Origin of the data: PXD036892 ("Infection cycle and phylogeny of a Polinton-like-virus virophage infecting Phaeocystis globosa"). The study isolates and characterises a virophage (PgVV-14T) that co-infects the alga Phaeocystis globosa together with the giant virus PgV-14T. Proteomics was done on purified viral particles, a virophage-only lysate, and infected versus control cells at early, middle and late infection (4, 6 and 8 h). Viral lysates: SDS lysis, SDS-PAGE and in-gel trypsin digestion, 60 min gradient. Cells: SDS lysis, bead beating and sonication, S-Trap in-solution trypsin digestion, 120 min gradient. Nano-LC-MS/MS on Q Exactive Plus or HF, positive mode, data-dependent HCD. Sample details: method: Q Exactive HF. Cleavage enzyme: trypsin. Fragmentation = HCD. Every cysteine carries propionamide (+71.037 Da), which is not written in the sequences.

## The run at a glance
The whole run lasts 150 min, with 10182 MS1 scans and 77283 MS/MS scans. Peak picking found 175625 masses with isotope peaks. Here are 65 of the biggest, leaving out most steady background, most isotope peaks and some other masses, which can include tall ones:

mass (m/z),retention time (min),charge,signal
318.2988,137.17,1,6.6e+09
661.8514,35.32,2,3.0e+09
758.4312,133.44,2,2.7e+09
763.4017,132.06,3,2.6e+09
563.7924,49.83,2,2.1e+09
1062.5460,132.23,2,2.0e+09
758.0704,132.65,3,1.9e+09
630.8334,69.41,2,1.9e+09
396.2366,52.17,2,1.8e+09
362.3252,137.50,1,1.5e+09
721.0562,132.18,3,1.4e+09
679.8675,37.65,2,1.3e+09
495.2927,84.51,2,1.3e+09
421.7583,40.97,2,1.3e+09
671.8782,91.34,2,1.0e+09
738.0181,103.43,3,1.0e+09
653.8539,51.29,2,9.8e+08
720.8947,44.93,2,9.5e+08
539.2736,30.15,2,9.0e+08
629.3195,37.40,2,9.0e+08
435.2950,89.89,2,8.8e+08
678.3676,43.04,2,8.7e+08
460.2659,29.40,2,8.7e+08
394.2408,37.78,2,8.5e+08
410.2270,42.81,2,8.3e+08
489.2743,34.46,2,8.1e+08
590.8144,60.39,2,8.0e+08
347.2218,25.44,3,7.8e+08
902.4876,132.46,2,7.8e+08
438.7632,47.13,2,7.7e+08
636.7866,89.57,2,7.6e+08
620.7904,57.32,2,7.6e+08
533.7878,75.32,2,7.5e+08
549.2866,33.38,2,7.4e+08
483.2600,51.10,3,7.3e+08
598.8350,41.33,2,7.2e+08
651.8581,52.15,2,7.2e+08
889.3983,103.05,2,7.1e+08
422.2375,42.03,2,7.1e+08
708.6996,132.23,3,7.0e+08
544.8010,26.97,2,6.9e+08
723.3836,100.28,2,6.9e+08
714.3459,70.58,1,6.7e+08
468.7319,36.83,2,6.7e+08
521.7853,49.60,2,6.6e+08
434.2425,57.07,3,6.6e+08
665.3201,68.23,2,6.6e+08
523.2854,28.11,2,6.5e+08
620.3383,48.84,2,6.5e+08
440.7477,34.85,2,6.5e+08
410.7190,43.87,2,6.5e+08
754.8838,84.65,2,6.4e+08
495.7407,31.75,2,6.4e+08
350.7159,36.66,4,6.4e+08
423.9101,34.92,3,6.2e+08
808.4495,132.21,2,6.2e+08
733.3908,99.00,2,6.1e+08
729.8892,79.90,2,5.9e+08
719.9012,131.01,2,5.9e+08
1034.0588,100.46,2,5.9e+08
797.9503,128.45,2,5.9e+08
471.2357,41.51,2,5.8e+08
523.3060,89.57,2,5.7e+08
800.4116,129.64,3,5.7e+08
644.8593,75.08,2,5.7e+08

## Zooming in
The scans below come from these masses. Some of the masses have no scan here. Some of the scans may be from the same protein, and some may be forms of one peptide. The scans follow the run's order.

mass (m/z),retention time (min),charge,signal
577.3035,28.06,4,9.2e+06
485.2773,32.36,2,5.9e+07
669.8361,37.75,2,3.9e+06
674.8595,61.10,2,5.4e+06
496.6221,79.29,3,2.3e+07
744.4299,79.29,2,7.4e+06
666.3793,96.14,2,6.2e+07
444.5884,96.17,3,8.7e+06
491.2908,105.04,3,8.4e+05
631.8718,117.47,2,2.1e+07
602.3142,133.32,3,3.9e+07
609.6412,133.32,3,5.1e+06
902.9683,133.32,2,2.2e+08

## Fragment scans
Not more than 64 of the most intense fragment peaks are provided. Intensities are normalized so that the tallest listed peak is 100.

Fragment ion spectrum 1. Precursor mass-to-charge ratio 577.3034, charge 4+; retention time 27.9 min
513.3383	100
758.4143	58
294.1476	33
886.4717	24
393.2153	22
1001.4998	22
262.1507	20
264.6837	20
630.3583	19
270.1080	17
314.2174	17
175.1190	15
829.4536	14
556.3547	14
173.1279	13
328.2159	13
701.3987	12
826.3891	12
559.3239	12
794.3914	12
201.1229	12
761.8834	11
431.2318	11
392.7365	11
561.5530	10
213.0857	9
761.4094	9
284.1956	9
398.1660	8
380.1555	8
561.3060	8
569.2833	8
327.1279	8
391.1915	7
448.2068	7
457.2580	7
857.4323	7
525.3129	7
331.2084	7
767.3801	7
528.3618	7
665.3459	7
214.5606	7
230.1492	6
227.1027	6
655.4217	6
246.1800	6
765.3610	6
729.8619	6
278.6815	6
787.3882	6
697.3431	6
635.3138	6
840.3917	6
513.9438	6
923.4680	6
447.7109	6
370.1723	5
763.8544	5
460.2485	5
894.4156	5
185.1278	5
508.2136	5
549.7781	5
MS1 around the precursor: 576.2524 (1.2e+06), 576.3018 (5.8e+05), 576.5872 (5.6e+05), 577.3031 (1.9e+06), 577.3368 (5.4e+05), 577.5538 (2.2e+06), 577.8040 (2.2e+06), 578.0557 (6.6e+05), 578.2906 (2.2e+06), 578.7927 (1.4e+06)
Peak labels: 246.18 y2 +VK | 262.15 y4^2+ +YN | 767.38 y6 +PM(+15.99) | 697.34 y12^2+ | 826.39 y14^2+ +EE | 556.35 b5 | 278.68 b5^2+ | 655.42 b6 +V | 328.22 b6^2+ | 392.74 b7^2+ +E | 457.26 b8^2+ +E | 513.94 b14^3+ | 665.35 y12-CH4SO^2+ | 794.39 y14-CH4SO^2+ | 761.41 b14-H2O^2+ | 528.36 a5 | 561.31 p-CH4SO^4+ | 561.55 p-CH4SO^4+ isotope
Assignment: KR(+14.02)GTVVEETNRPGTPM(+15.99)YNVK [very low]; K(+14.02)RGTVVEETNRPGTPM(+15.99)YNVK [very low]
From: Tr-type G domain-containing protein (PANT1444_LOCUS1157, A0A7S0E0A0, Phaeocystis antarctica), if the peptide is right

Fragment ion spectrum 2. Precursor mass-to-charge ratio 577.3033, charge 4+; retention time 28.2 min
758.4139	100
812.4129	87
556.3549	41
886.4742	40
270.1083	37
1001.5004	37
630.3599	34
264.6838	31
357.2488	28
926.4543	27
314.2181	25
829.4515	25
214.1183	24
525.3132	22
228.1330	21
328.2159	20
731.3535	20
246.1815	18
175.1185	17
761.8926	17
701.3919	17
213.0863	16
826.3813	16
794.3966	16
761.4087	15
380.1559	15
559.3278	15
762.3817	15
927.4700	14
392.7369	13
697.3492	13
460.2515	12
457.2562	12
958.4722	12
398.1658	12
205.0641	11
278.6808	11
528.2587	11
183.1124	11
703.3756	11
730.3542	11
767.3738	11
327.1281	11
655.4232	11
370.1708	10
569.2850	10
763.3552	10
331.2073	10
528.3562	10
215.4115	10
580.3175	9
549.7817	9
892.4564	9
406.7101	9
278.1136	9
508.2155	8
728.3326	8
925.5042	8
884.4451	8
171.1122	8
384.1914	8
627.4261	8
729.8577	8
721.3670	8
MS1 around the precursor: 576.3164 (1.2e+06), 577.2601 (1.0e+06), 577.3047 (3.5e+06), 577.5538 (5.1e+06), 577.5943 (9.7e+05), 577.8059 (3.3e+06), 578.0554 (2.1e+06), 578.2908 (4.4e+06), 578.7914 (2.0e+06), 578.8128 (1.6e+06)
Peak labels: 246.18 y2 +VK | 767.37 y6 | 384.19 y6^2+ | 697.35 y12^2+ | 826.38 y14^2+ +EE | 556.35 b5 | 278.68 b5^2+ | 655.42 b6 +V | 328.22 b6^2+ | 392.74 b7^2+ +E | 457.26 b8^2+ +E | 892.46 b16^2+ | 703.38 y6-CH4SO | 761.41 b14-H2O^2+ | 761.89 b14-NH3^2+ | 528.36 a5 | 627.43 a6
Assignment: KR(+14.02)GTVVEETNRPGTPM(+15.99)YNVK [very low]; K(+14.02)RGTVVEETNRPGTPM(+15.99)YNVK [very low]
From: Tr-type G domain-containing protein (PANT1444_LOCUS1157, A0A7S0E0A0, Phaeocystis antarctica), if the peptide is right

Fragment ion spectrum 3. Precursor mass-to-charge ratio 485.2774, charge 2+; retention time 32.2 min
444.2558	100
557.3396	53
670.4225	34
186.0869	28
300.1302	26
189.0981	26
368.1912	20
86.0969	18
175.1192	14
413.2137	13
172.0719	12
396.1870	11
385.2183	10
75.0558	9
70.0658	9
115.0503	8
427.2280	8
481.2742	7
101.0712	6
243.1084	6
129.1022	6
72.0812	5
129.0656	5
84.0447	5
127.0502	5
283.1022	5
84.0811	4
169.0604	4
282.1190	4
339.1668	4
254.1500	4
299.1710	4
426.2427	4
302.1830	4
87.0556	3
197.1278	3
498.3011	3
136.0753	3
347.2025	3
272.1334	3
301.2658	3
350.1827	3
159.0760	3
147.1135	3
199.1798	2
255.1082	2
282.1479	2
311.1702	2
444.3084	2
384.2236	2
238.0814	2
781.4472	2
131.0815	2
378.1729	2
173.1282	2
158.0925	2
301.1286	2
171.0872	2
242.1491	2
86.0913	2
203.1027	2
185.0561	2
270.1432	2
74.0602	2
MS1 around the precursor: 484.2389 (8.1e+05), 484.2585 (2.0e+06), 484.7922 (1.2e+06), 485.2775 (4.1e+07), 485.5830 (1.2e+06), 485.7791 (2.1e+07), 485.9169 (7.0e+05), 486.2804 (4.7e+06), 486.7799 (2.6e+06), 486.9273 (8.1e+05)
Peak labels: 175.12 y1 +R | 347.20 y3 +TA | 444.26 y4 +P | 557.34 y5 +I | 670.42 y6 +L | 115.05 b2 +GG | 172.07 b3 +G | 300.13 b4 +Q | 413.21 b5 +L | 158.09 y1-NH3 | 426.24 y4-H2O | 427.23 y4-NH3 | 781.45 y7-NH3 | 282.12 b4-H2O | 283.10 b4-NH3 | 396.19 b5-NH3 | 87.06 a2 | 272.13 a4 | 385.22 a5 | 186.09 internal-GQ | 242.15 internal-QL | 243.11 internal-GGQ | 270.14 internal-PTA | 299.17 internal-GQL | 70.07 immonium P | 74.06 immonium T | 84.04 immonium Q-NH3 | 86.10 immonium L/I | 101.07 immonium Q
Assignment: GGGQLIPTAR [very high]
From: Tr-type G domain-containing protein (PANT1444_LOCUS1157, A0A7S0E0A0, Phaeocystis antarctica)

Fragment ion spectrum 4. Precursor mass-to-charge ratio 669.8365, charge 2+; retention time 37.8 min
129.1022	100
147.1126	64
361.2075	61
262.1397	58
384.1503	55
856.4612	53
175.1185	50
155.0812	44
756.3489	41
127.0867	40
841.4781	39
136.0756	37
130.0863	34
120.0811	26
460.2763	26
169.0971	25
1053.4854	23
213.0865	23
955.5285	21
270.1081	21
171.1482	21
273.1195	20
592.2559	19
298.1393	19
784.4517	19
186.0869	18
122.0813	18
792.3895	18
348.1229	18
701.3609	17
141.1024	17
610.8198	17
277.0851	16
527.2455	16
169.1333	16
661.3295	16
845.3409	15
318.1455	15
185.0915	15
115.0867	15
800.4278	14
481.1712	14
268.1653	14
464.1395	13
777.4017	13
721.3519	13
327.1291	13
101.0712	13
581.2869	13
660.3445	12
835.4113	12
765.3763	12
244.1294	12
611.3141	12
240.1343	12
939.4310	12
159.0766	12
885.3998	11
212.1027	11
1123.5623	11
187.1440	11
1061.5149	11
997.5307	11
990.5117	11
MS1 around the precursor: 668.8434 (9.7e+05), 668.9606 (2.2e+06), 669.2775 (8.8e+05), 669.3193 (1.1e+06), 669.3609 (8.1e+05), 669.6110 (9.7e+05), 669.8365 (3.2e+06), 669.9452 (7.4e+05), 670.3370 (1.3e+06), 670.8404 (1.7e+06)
Peak labels: 147.11 y1 +K | 262.14 y2 +D | 361.21 y3 +V | 460.28 y4 +V | 784.45 y7 +PNI | 841.48 y8 +G | 955.53 y9 +N | 155.08 b2 +GP | 270.11 b3 +D | 384.15 b4 +N | 129.10 y1-H2O | 130.09 y1-NH3 | 244.13 y2-H2O | 481.17 b5-NH3 | 127.09 a2 | 327.13 internal-PDN
Assignment: GPDNNGPNIVVDK [very high]
From: Tr-type G domain-containing protein (PANT1444_LOCUS1157, A0A7S0E0A0, Phaeocystis antarctica)

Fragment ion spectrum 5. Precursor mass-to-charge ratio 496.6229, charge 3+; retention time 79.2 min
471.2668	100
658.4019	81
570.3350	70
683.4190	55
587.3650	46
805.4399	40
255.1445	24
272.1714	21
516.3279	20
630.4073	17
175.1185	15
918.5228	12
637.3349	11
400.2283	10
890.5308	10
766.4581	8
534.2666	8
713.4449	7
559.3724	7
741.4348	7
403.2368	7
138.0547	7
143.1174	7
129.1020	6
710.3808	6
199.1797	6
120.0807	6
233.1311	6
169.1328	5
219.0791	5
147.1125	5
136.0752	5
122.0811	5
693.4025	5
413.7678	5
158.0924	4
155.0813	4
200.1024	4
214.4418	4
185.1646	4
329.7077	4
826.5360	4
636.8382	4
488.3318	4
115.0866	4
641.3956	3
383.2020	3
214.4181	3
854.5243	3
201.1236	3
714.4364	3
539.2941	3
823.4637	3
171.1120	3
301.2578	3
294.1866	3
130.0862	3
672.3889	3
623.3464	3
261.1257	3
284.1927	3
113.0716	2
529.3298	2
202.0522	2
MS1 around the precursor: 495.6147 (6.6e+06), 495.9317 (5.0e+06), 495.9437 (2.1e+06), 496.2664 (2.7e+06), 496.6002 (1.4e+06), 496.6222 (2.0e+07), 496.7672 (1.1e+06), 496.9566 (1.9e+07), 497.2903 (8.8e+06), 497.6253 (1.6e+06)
Peak labels: 175.12 y1 +R | 272.17 y2 +P | 400.23 y3 +Q | 471.27 y4 +A | 570.34 y5 +V | 683.42 y6 +L | 516.33 b4 | 587.37 b5 +A | 294.19 b5^2+ | 658.40 b6 +A | 329.71 b6^2+ | 805.44 b7 +M(+15.99) | 918.52 b8 +L | 158.09 y1-NH3 | 255.14 y2-NH3 | 383.20 y3-NH3 | 766.46 y7-CH4SO | 120.08 b2-NH3^2+ | 741.43 b7-CH4SO | 854.52 b8-CH4SO | 488.33 a4 | 559.37 a5 | 630.41 a6 | 890.53 a8 | 143.12 internal-VA-CO | 171.11 internal-VA | 200.10 internal-AQ | 219.08 internal-AM(+15.99) | 233.13 internal-M(+15.99)L-CO | 261.13 internal-M(+15.99)L | 403.24 internal-FLAA
Assignment: RVFLAAM(+15.99)LVAQPR [very high]
From: Tr-type G domain-containing protein (PANT1444_LOCUS1157, A0A7S0E0A0, Phaeocystis antarctica)

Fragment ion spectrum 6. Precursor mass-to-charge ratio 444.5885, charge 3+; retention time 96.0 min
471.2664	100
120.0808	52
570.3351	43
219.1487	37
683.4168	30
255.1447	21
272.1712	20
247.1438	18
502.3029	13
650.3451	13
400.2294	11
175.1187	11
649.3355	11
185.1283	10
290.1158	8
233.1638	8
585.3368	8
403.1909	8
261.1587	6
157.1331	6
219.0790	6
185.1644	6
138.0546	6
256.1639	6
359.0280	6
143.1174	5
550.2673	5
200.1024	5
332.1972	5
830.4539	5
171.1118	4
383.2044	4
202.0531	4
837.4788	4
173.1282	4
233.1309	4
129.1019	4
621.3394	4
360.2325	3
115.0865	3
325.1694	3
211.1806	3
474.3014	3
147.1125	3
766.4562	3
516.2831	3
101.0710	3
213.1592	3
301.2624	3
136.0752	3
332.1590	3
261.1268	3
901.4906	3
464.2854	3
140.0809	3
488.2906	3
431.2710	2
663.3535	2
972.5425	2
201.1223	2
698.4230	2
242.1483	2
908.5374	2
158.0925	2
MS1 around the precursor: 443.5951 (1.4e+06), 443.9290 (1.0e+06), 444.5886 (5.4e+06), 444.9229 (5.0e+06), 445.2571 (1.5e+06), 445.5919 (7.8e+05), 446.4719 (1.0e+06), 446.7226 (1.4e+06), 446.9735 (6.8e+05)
Relative to scan 5, this peptide measures about 156.10 Da lighter. The peaks in common include scan 5's y1, y2, y3, y4, y5 and y6. Moved by the same mass: that scan's b6 to 502.30 (b5 here), b7 to 649.34 (b6 here).
Peak labels: 175.12 y1 +R | 272.17 y2 +P | 400.23 y3 +Q | 471.27 y4 +A | 570.34 y5 +V | 683.42 y6 +L | 830.45 y7 +M(+15.99) | 901.49 y8 +A | 247.14 b2 +VF | 502.30 b5 +LAA | 649.34 b6 +M(+15.99) | 158.09 y1-NH3 | 255.14 y2-NH3 | 383.20 y3-NH3 | 766.46 y7-CH4SO | 585.34 b6-CH4SO | 698.42 b7-CH4SO | 219.15 a2 | 621.34 a6 | 143.12 internal-VA-CO | 157.13 internal-LA-CO | 171.11 internal-VA | 185.13 internal-LA | 185.16 internal-LV-CO | 200.10 internal-AQ | 213.16 internal-LV | 219.08 internal-AM(+15.99) | 233.13 internal-M(+15.99)L-CO | 233.16 internal-FL-CO | 256.16 internal-LAA | 261.13 internal-M(+15.99)L | 261.16 internal-FL | 290.12 internal-AAM(+15.99) | 332.20 internal-FLA | 101.07 immonium Q | 120.08 immonium F
Assignment: VFLAAM(+15.99)LVAQPR [very high]
From: Tr-type G domain-containing protein (PANT1444_LOCUS1157, A0A7S0E0A0, Phaeocystis antarctica)

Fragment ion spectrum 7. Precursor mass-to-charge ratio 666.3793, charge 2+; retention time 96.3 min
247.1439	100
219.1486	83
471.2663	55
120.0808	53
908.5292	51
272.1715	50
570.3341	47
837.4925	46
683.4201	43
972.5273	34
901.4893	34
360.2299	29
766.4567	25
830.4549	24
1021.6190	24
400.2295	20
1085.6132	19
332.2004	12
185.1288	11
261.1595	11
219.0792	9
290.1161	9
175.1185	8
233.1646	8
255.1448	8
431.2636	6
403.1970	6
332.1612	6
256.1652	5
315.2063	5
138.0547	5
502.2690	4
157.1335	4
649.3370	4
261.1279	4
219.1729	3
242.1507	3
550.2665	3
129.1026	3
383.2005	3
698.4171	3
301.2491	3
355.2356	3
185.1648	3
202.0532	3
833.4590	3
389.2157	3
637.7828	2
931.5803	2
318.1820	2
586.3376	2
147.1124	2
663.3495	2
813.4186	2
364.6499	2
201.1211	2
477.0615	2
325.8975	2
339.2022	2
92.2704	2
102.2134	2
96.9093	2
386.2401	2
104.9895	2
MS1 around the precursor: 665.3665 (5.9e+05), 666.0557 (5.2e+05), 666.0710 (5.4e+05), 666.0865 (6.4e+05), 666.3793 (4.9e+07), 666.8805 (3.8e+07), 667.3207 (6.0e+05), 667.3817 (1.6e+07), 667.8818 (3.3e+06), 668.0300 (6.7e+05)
Same neutral mass as scan 6, at another charge and at about the same time. The peaks in common include that scan's y1, y2, y3, y4, y5, y6, y7 and y8.
Peak labels: 175.12 y1 +R | 272.17 y2 +P | 400.23 y3 +Q | 471.27 y4 +A | 570.33 y5 +V | 683.42 y6 +L | 830.45 y7 +M(+15.99) | 901.49 y8 +A | 972.53 y9 +A | 1085.61 y10 +L | 247.14 b2 +VF | 360.23 b3 +L | 431.26 b4 +A | 649.34 b6 +AM(+15.99) | 255.14 y2-NH3 | 383.20 y3-NH3 | 766.46 y7-CH4SO | 837.49 y8-CH4SO | 908.53 y9-CH4SO | 1021.62 y10-CH4SO | 219.15 a2 | 157.13 internal-LA-CO | 185.13 internal-LA | 219.08 internal-AM(+15.99) | 233.16 internal-FL-CO | 256.17 internal-LAA | 261.13 internal-M(+15.99)L | 261.16 internal-FL | 290.12 internal-AAM(+15.99) | 332.16 internal-AM(+15.99)L | 403.20 internal-LAAM(+15.99) | 120.08 immonium F
Assignment: VFLAAM(+15.99)LVAQPR [very high]
From: Tr-type G domain-containing protein (PANT1444_LOCUS1157, A0A7S0E0A0, Phaeocystis antarctica)

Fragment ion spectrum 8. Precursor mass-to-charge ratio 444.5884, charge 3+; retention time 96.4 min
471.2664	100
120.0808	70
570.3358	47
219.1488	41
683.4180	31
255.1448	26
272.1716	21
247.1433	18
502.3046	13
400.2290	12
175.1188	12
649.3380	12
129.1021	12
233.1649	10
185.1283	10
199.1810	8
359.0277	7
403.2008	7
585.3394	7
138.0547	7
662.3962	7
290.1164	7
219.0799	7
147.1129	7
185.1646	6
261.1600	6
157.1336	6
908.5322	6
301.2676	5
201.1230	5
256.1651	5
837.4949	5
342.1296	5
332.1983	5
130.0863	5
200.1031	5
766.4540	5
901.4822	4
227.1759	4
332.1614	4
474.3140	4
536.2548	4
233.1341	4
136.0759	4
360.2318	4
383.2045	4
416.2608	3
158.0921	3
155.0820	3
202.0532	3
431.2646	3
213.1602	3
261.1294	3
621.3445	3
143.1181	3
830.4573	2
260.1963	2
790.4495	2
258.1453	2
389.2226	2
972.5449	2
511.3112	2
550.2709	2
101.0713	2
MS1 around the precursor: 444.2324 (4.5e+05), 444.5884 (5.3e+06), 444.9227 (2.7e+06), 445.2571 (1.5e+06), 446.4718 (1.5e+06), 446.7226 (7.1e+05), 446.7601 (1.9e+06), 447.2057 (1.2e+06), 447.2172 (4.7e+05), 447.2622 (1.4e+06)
The same precursor as scan 6 and at about the same time. The peaks in common include that scan's y1, y2, y3, y4, y5, y6, y7 and y8.
Peak labels: 175.12 y1 +R | 272.17 y2 +P | 400.23 y3 +Q | 471.27 y4 +A | 570.34 y5 +V | 683.42 y6 +L | 830.46 y7 +M(+15.99) | 901.48 y8 +A | 247.14 b2 +VF | 360.23 b3 +L | 431.26 b4 +A | 502.30 b5 +A | 649.34 b6 +M(+15.99) | 158.09 y1-NH3 | 255.14 y2-NH3 | 383.20 y3-NH3 | 766.45 y7-CH4SO | 837.49 y8-CH4SO | 908.53 y9-CH4SO | 585.34 b6-CH4SO | 219.15 a2 | 621.34 a6 | 157.13 internal-LA-CO | 185.13 internal-LA | 185.16 internal-LV-CO | 200.10 internal-AQ | 213.16 internal-LV | 219.08 internal-AM(+15.99) | 233.16 internal-FL-CO | 256.17 internal-LAA | 261.16 internal-FL | 290.12 internal-AAM(+15.99) | 332.16 internal-AM(+15.99)L | 332.20 internal-FLA | 403.20 internal-LAAM(+15.99) | 101.07 immonium Q | 120.08 immonium F
Assignment: VFLAAM(+15.99)LVAQPR [very high]
From: Tr-type G domain-containing protein (PANT1444_LOCUS1157, A0A7S0E0A0, Phaeocystis antarctica)

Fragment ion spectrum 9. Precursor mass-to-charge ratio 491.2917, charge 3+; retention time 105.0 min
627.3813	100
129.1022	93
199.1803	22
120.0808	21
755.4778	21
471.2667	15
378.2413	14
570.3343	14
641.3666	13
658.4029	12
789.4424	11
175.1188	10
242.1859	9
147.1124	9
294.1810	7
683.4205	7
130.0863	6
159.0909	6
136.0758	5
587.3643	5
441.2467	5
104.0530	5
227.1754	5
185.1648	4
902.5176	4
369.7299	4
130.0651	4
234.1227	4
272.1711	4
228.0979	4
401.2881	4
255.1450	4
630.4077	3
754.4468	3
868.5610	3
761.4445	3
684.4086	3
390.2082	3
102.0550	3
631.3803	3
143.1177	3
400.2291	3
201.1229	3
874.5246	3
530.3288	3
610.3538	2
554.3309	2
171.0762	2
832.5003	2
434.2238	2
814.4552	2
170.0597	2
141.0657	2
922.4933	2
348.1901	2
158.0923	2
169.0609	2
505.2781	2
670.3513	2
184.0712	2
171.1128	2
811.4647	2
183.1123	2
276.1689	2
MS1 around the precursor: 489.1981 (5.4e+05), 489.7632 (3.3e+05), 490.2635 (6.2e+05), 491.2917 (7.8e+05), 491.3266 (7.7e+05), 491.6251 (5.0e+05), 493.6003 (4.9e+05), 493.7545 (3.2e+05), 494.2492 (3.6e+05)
Relative to scan 5, the neutral mass is about 15.99 Da lighter. Recurring here: scan 5's b5, b6, y1, y2, y3, y4, y5 and y6. Shifted by that mass: that scan's b7 to 789.44, b8 to 902.52.
Peak labels: 175.12 y1 +R | 272.17 y2 +P | 400.23 y3 +Q | 471.27 y4 +A | 570.33 y5 +V | 683.42 y6 +L | 814.46 y7 +M | 587.36 b5 | 658.40 b6 +A | 789.44 b7 +M | 902.52 b8 +L | 158.09 y1-NH3 | 255.15 y2-NH3 | 120.08 b2-NH3^2+ | 630.41 a6 | 761.44 a7 | 104.05 immonium M
Assignment: RVFLAAMLVAQPR [very high]
From: Tr-type G domain-containing protein (PANT1444_LOCUS1157, A0A7S0E0A0, Phaeocystis antarctica)

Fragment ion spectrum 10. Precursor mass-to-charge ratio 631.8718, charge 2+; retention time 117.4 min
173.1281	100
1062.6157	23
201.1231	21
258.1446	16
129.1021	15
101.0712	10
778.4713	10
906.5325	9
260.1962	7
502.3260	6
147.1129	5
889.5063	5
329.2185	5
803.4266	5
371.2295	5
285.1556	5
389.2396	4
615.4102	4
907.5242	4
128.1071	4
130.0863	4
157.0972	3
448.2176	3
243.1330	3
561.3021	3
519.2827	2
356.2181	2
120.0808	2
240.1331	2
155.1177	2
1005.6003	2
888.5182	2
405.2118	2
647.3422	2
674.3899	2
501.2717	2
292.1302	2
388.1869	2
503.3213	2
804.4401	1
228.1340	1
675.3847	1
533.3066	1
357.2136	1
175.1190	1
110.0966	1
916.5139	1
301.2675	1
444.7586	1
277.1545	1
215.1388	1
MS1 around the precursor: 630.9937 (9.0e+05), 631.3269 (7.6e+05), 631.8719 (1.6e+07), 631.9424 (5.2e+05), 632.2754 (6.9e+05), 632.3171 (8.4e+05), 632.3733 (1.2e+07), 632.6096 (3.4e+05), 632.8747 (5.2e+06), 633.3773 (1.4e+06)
Peak labels: 147.11 y1 +K | 260.20 y2 +I | 389.24 y3 +E | 502.33 y4 +L | 615.41 y5 +L | 778.47 y6 +Y | 906.53 y7 +Q | 1005.60 y8 +V | 1062.62 y9 +G | 201.12 b2 +TV | 258.14 b3 +G | 357.21 b4 +V | 129.10 y1-H2O | 130.09 y1-NH3 | 371.23 y3-H2O | 888.52 y7-H2O | 889.51 y7-NH3 | 444.76 y7-H2O^2+ | 240.13 b3-H2O | 173.13 a2 | 329.22 a4 | 157.10 internal-VG | 215.14 internal-LE-CO | 228.13 internal-VQ | 243.13 internal-LE | 277.15 internal-YL | 285.16 internal-GVQ | 292.13 internal-QY | 356.22 internal-LLE | 405.21 internal-QYL | 448.22 internal-GVQY | 519.28 internal-YLLE | 101.07 immonium Q
Assignment: TVGVQYLLEIK [very high]
From: Tr-type G domain-containing protein (PANT1444_LOCUS1157, A0A7S0E0A0, Phaeocystis antarctica)

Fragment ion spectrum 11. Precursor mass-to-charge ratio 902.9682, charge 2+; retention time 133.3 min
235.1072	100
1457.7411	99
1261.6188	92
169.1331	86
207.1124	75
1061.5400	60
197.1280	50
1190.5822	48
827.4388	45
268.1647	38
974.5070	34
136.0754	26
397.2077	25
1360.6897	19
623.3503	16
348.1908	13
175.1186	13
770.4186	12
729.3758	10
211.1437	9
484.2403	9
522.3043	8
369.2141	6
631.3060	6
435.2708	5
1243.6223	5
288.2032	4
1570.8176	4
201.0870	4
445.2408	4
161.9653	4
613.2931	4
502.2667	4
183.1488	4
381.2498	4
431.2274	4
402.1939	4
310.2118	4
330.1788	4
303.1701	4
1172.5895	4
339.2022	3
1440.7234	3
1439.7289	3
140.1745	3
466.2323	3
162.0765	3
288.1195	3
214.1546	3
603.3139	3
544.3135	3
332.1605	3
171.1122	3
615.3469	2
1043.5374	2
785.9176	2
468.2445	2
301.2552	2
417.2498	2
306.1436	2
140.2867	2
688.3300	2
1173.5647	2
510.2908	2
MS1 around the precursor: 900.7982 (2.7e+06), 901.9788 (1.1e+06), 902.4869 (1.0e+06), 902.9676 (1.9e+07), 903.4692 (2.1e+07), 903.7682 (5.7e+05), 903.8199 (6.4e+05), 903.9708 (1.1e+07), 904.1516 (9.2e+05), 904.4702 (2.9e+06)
Peak labels: 175.12 y1 +R | 288.20 y2 +L | 435.27 y3 +F | 522.30 y4 +S | 623.35 y5 +T | 770.42 y6 +F | 827.44 y7 +G | 974.51 y8 +F | 1061.54 y9 +S | 1190.58 y10 +E | 1261.62 y11 +A | 1360.69 y12 +V | 1457.74 y13 +P | 729.38 y13^2+ | 1570.82 y14 +L | 785.92 y14^2+ | 235.11 b2 +AY | 348.19 b3 +L | 445.24 b4 +P | 544.31 b5 +V | 615.35 b6 +A | 1043.54 y9-H2O | 1173.56 y10-NH3 | 1439.73 y13-H2O | 1440.72 y13-NH3 | 330.18 b3-H2O | 207.11 a2 | 417.25 a4 | 169.13 internal-PV-CO | 171.11 internal-VA | 183.15 internal-LP-CO | 197.13 internal-PV | 201.09 internal-AE | 211.14 internal-LP | 268.16 internal-PVA | 288.12 internal-AES | 306.14 internal-GFT | 310.21 internal-LPV | 381.25 internal-LPVA | 397.21 internal-PVAE | 484.24 internal-PVAES | 631.31 internal-PVAESF | 136.08 immonium Y
Assignment: AYLPVAESFGFTSFLR [very high]
From: Tr-type G domain-containing protein (PANT1444_LOCUS1157, A0A7S0E0A0, Phaeocystis antarctica)

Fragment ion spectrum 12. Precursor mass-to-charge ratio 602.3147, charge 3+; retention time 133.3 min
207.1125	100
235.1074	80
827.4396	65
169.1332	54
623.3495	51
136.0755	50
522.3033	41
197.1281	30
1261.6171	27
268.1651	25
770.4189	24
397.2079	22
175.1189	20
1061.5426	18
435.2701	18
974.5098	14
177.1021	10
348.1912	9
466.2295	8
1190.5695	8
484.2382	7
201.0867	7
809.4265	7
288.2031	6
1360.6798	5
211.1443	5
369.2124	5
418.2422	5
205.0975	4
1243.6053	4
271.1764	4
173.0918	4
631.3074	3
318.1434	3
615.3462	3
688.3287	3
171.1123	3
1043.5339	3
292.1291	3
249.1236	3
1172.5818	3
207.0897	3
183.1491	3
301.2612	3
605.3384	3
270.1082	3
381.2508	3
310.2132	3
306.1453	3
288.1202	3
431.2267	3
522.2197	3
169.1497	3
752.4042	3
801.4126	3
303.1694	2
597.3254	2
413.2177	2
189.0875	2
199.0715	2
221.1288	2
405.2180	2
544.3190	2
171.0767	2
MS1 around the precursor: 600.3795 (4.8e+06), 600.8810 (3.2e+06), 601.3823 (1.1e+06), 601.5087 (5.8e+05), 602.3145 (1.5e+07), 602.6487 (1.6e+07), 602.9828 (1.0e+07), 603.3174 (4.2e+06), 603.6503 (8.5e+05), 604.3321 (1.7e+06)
The same neutral mass as scan 11, at another charge and at about the same time. The peaks in common include that scan's y5, y6, y7, y8, y9, y10, y11 and y12.
Peak labels: 175.12 y1 +R | 288.20 y2 +L | 435.27 y3 +F | 522.30 y4 +S | 623.35 y5 +T | 770.42 y6 +F | 827.44 y7 +G | 974.51 y8 +F | 1061.54 y9 +S | 1190.57 y10 +E | 1261.62 y11 +A | 631.31 y11^2+ | 1360.68 y12 +V | 235.11 b2 +AY | 348.19 b3 +L | 615.35 b6 +PVA | 271.18 y2-NH3 | 418.24 y3-NH3 | 605.34 y5-H2O | 303.17 y5-H2O^2+ | 752.40 y6-H2O | 809.43 y7-H2O | 405.22 y7-H2O^2+ | 1043.53 y9-H2O | 1172.58 y10-H2O | 1243.61 y11-H2O | 207.11 a2 | 169.13 internal-PV-CO | 171.08 internal-TS-H2O | 171.11 internal-VA | 173.09 internal-AE-CO | 177.10 internal-FG-CO | 183.15 internal-LP-CO | 189.09 internal-TS | 197.13 internal-PV | 201.09 internal-AE | 205.10 internal-FG | 211.14 internal-LP | 221.13 internal-FT-CO | 249.12 internal-FT | 268.17 internal-PVA | 270.11 internal-AES-H2O | 288.12 internal-AES | 292.13 internal-SFG | 306.15 internal-GFT | 310.21 internal-LPV | 381.25 internal-LPVA | 397.21 internal-PVAE | 484.24 internal-PVAES | 136.08 immonium Y
Assignment: AYLPVAESFGFTSFLR [very high]
From: Tr-type G domain-containing protein (PANT1444_LOCUS1157, A0A7S0E0A0, Phaeocystis antarctica)

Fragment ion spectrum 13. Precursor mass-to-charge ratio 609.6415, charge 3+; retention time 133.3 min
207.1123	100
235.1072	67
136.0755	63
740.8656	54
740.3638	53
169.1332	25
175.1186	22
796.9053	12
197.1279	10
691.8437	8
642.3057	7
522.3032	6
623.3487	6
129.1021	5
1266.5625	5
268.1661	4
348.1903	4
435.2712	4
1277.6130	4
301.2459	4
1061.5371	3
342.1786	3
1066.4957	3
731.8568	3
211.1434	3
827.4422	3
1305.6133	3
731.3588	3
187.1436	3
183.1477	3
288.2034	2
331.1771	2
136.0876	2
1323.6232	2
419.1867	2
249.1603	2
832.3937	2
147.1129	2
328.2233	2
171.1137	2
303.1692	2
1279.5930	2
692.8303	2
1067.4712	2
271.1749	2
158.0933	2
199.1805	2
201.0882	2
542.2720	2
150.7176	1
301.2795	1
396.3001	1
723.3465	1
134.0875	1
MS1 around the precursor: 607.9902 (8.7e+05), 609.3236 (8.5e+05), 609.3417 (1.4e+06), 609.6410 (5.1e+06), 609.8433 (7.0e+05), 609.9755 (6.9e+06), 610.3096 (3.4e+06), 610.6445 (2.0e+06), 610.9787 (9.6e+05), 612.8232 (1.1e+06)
Against scan 12, the neutral mass is about 21.98 Da heavier. Recurring here: scan 12's b3, y1, y2, y3, y4, y5, y7 and y9. Moved by the same mass, divided by the ion's charge: scan 12's y11^2+ to 642.31.
Peak labels: 175.12 y1 +R | 288.20 y2 +L | 435.27 y3 +F | 522.30 y4 +S | 623.35 y5 +T | 827.44 y7 +GF | 1061.54 y9 +SF | 642.31 y11^2+ +AE(+21.98) | 691.84 y12^2+ +V | 740.36 y13^2+ +P | 796.91 y14^2+ +L | 235.11 b2 +AY | 348.19 b3 +L | 1305.61 b12 | 158.09 y1-NH3 | 271.17 y2-NH3 | 303.17 y5-H2O^2+ | 1266.56 y11-NH3 | 731.36 y13-H2O^2+ | 731.86 y13-NH3^2+ | 207.11 a2 | 1277.61 a12 | 169.13 internal-PV-CO | 171.11 internal-VA | 183.15 internal-LP-CO | 197.13 internal-PV | 211.14 internal-LP | 268.17 internal-PVA | 419.19 internal-PVAE(+21.98) | 136.08 immonium Y | 740.87 y13^2+ isotope
Assignment: AYLPVAESFGFTSFLR with a sodium ion in place of a proton (+21.982 Da); the site is not settled [high]
From: Tr-type G domain-containing protein (PANT1444_LOCUS1157, A0A7S0E0A0, Phaeocystis antarctica)

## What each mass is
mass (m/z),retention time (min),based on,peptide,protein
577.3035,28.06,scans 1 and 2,KR(+14.02)GTVVEETNRPGTPM(+15.99)YNVK (only a guess),"Tr-type G domain-containing protein (A0A7S0E0A0), if the peptide is right"
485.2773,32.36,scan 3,GGGQLIPTAR,Tr-type G domain-containing protein (A0A7S0E0A0)
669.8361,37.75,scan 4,GPDNNGPNIVVDK,Tr-type G domain-containing protein (A0A7S0E0A0)
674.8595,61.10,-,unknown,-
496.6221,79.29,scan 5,RVFLAAM(+15.99)LVAQPR,Tr-type G domain-containing protein (A0A7S0E0A0)
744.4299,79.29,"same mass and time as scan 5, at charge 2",RVFLAAM(+15.99)LVAQPR,Tr-type G domain-containing protein (A0A7S0E0A0)
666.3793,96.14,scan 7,VFLAAM(+15.99)LVAQPR,Tr-type G domain-containing protein (A0A7S0E0A0)
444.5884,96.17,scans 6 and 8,VFLAAM(+15.99)LVAQPR,Tr-type G domain-containing protein (A0A7S0E0A0)
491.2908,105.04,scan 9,RVFLAAMLVAQPR,Tr-type G domain-containing protein (A0A7S0E0A0)
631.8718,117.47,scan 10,TVGVQYLLEIK,Tr-type G domain-containing protein (A0A7S0E0A0)
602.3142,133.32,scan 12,AYLPVAESFGFTSFLR,Tr-type G domain-containing protein (A0A7S0E0A0)
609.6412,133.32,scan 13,"AYLPVAESFGFTSFLR, carrying a sodium ion in place of a proton (+21.982 Da) at an undetermined site",Tr-type G domain-containing protein (A0A7S0E0A0)
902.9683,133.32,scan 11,AYLPVAESFGFTSFLR,Tr-type G domain-containing protein (A0A7S0E0A0)

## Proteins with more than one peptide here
- Scans 3, 4, 5, 6, 7, 8, 9, 10, 11, 12 and 13: 6 peptides of Tr-type G domain-containing protein (PANT1444_LOCUS1157, A0A7S0E0A0, Phaeocystis antarctica). These scans cover residues 645-668, 709-731 and 778-793 of its 849 residues. Scans 1 and 2 may belong here too.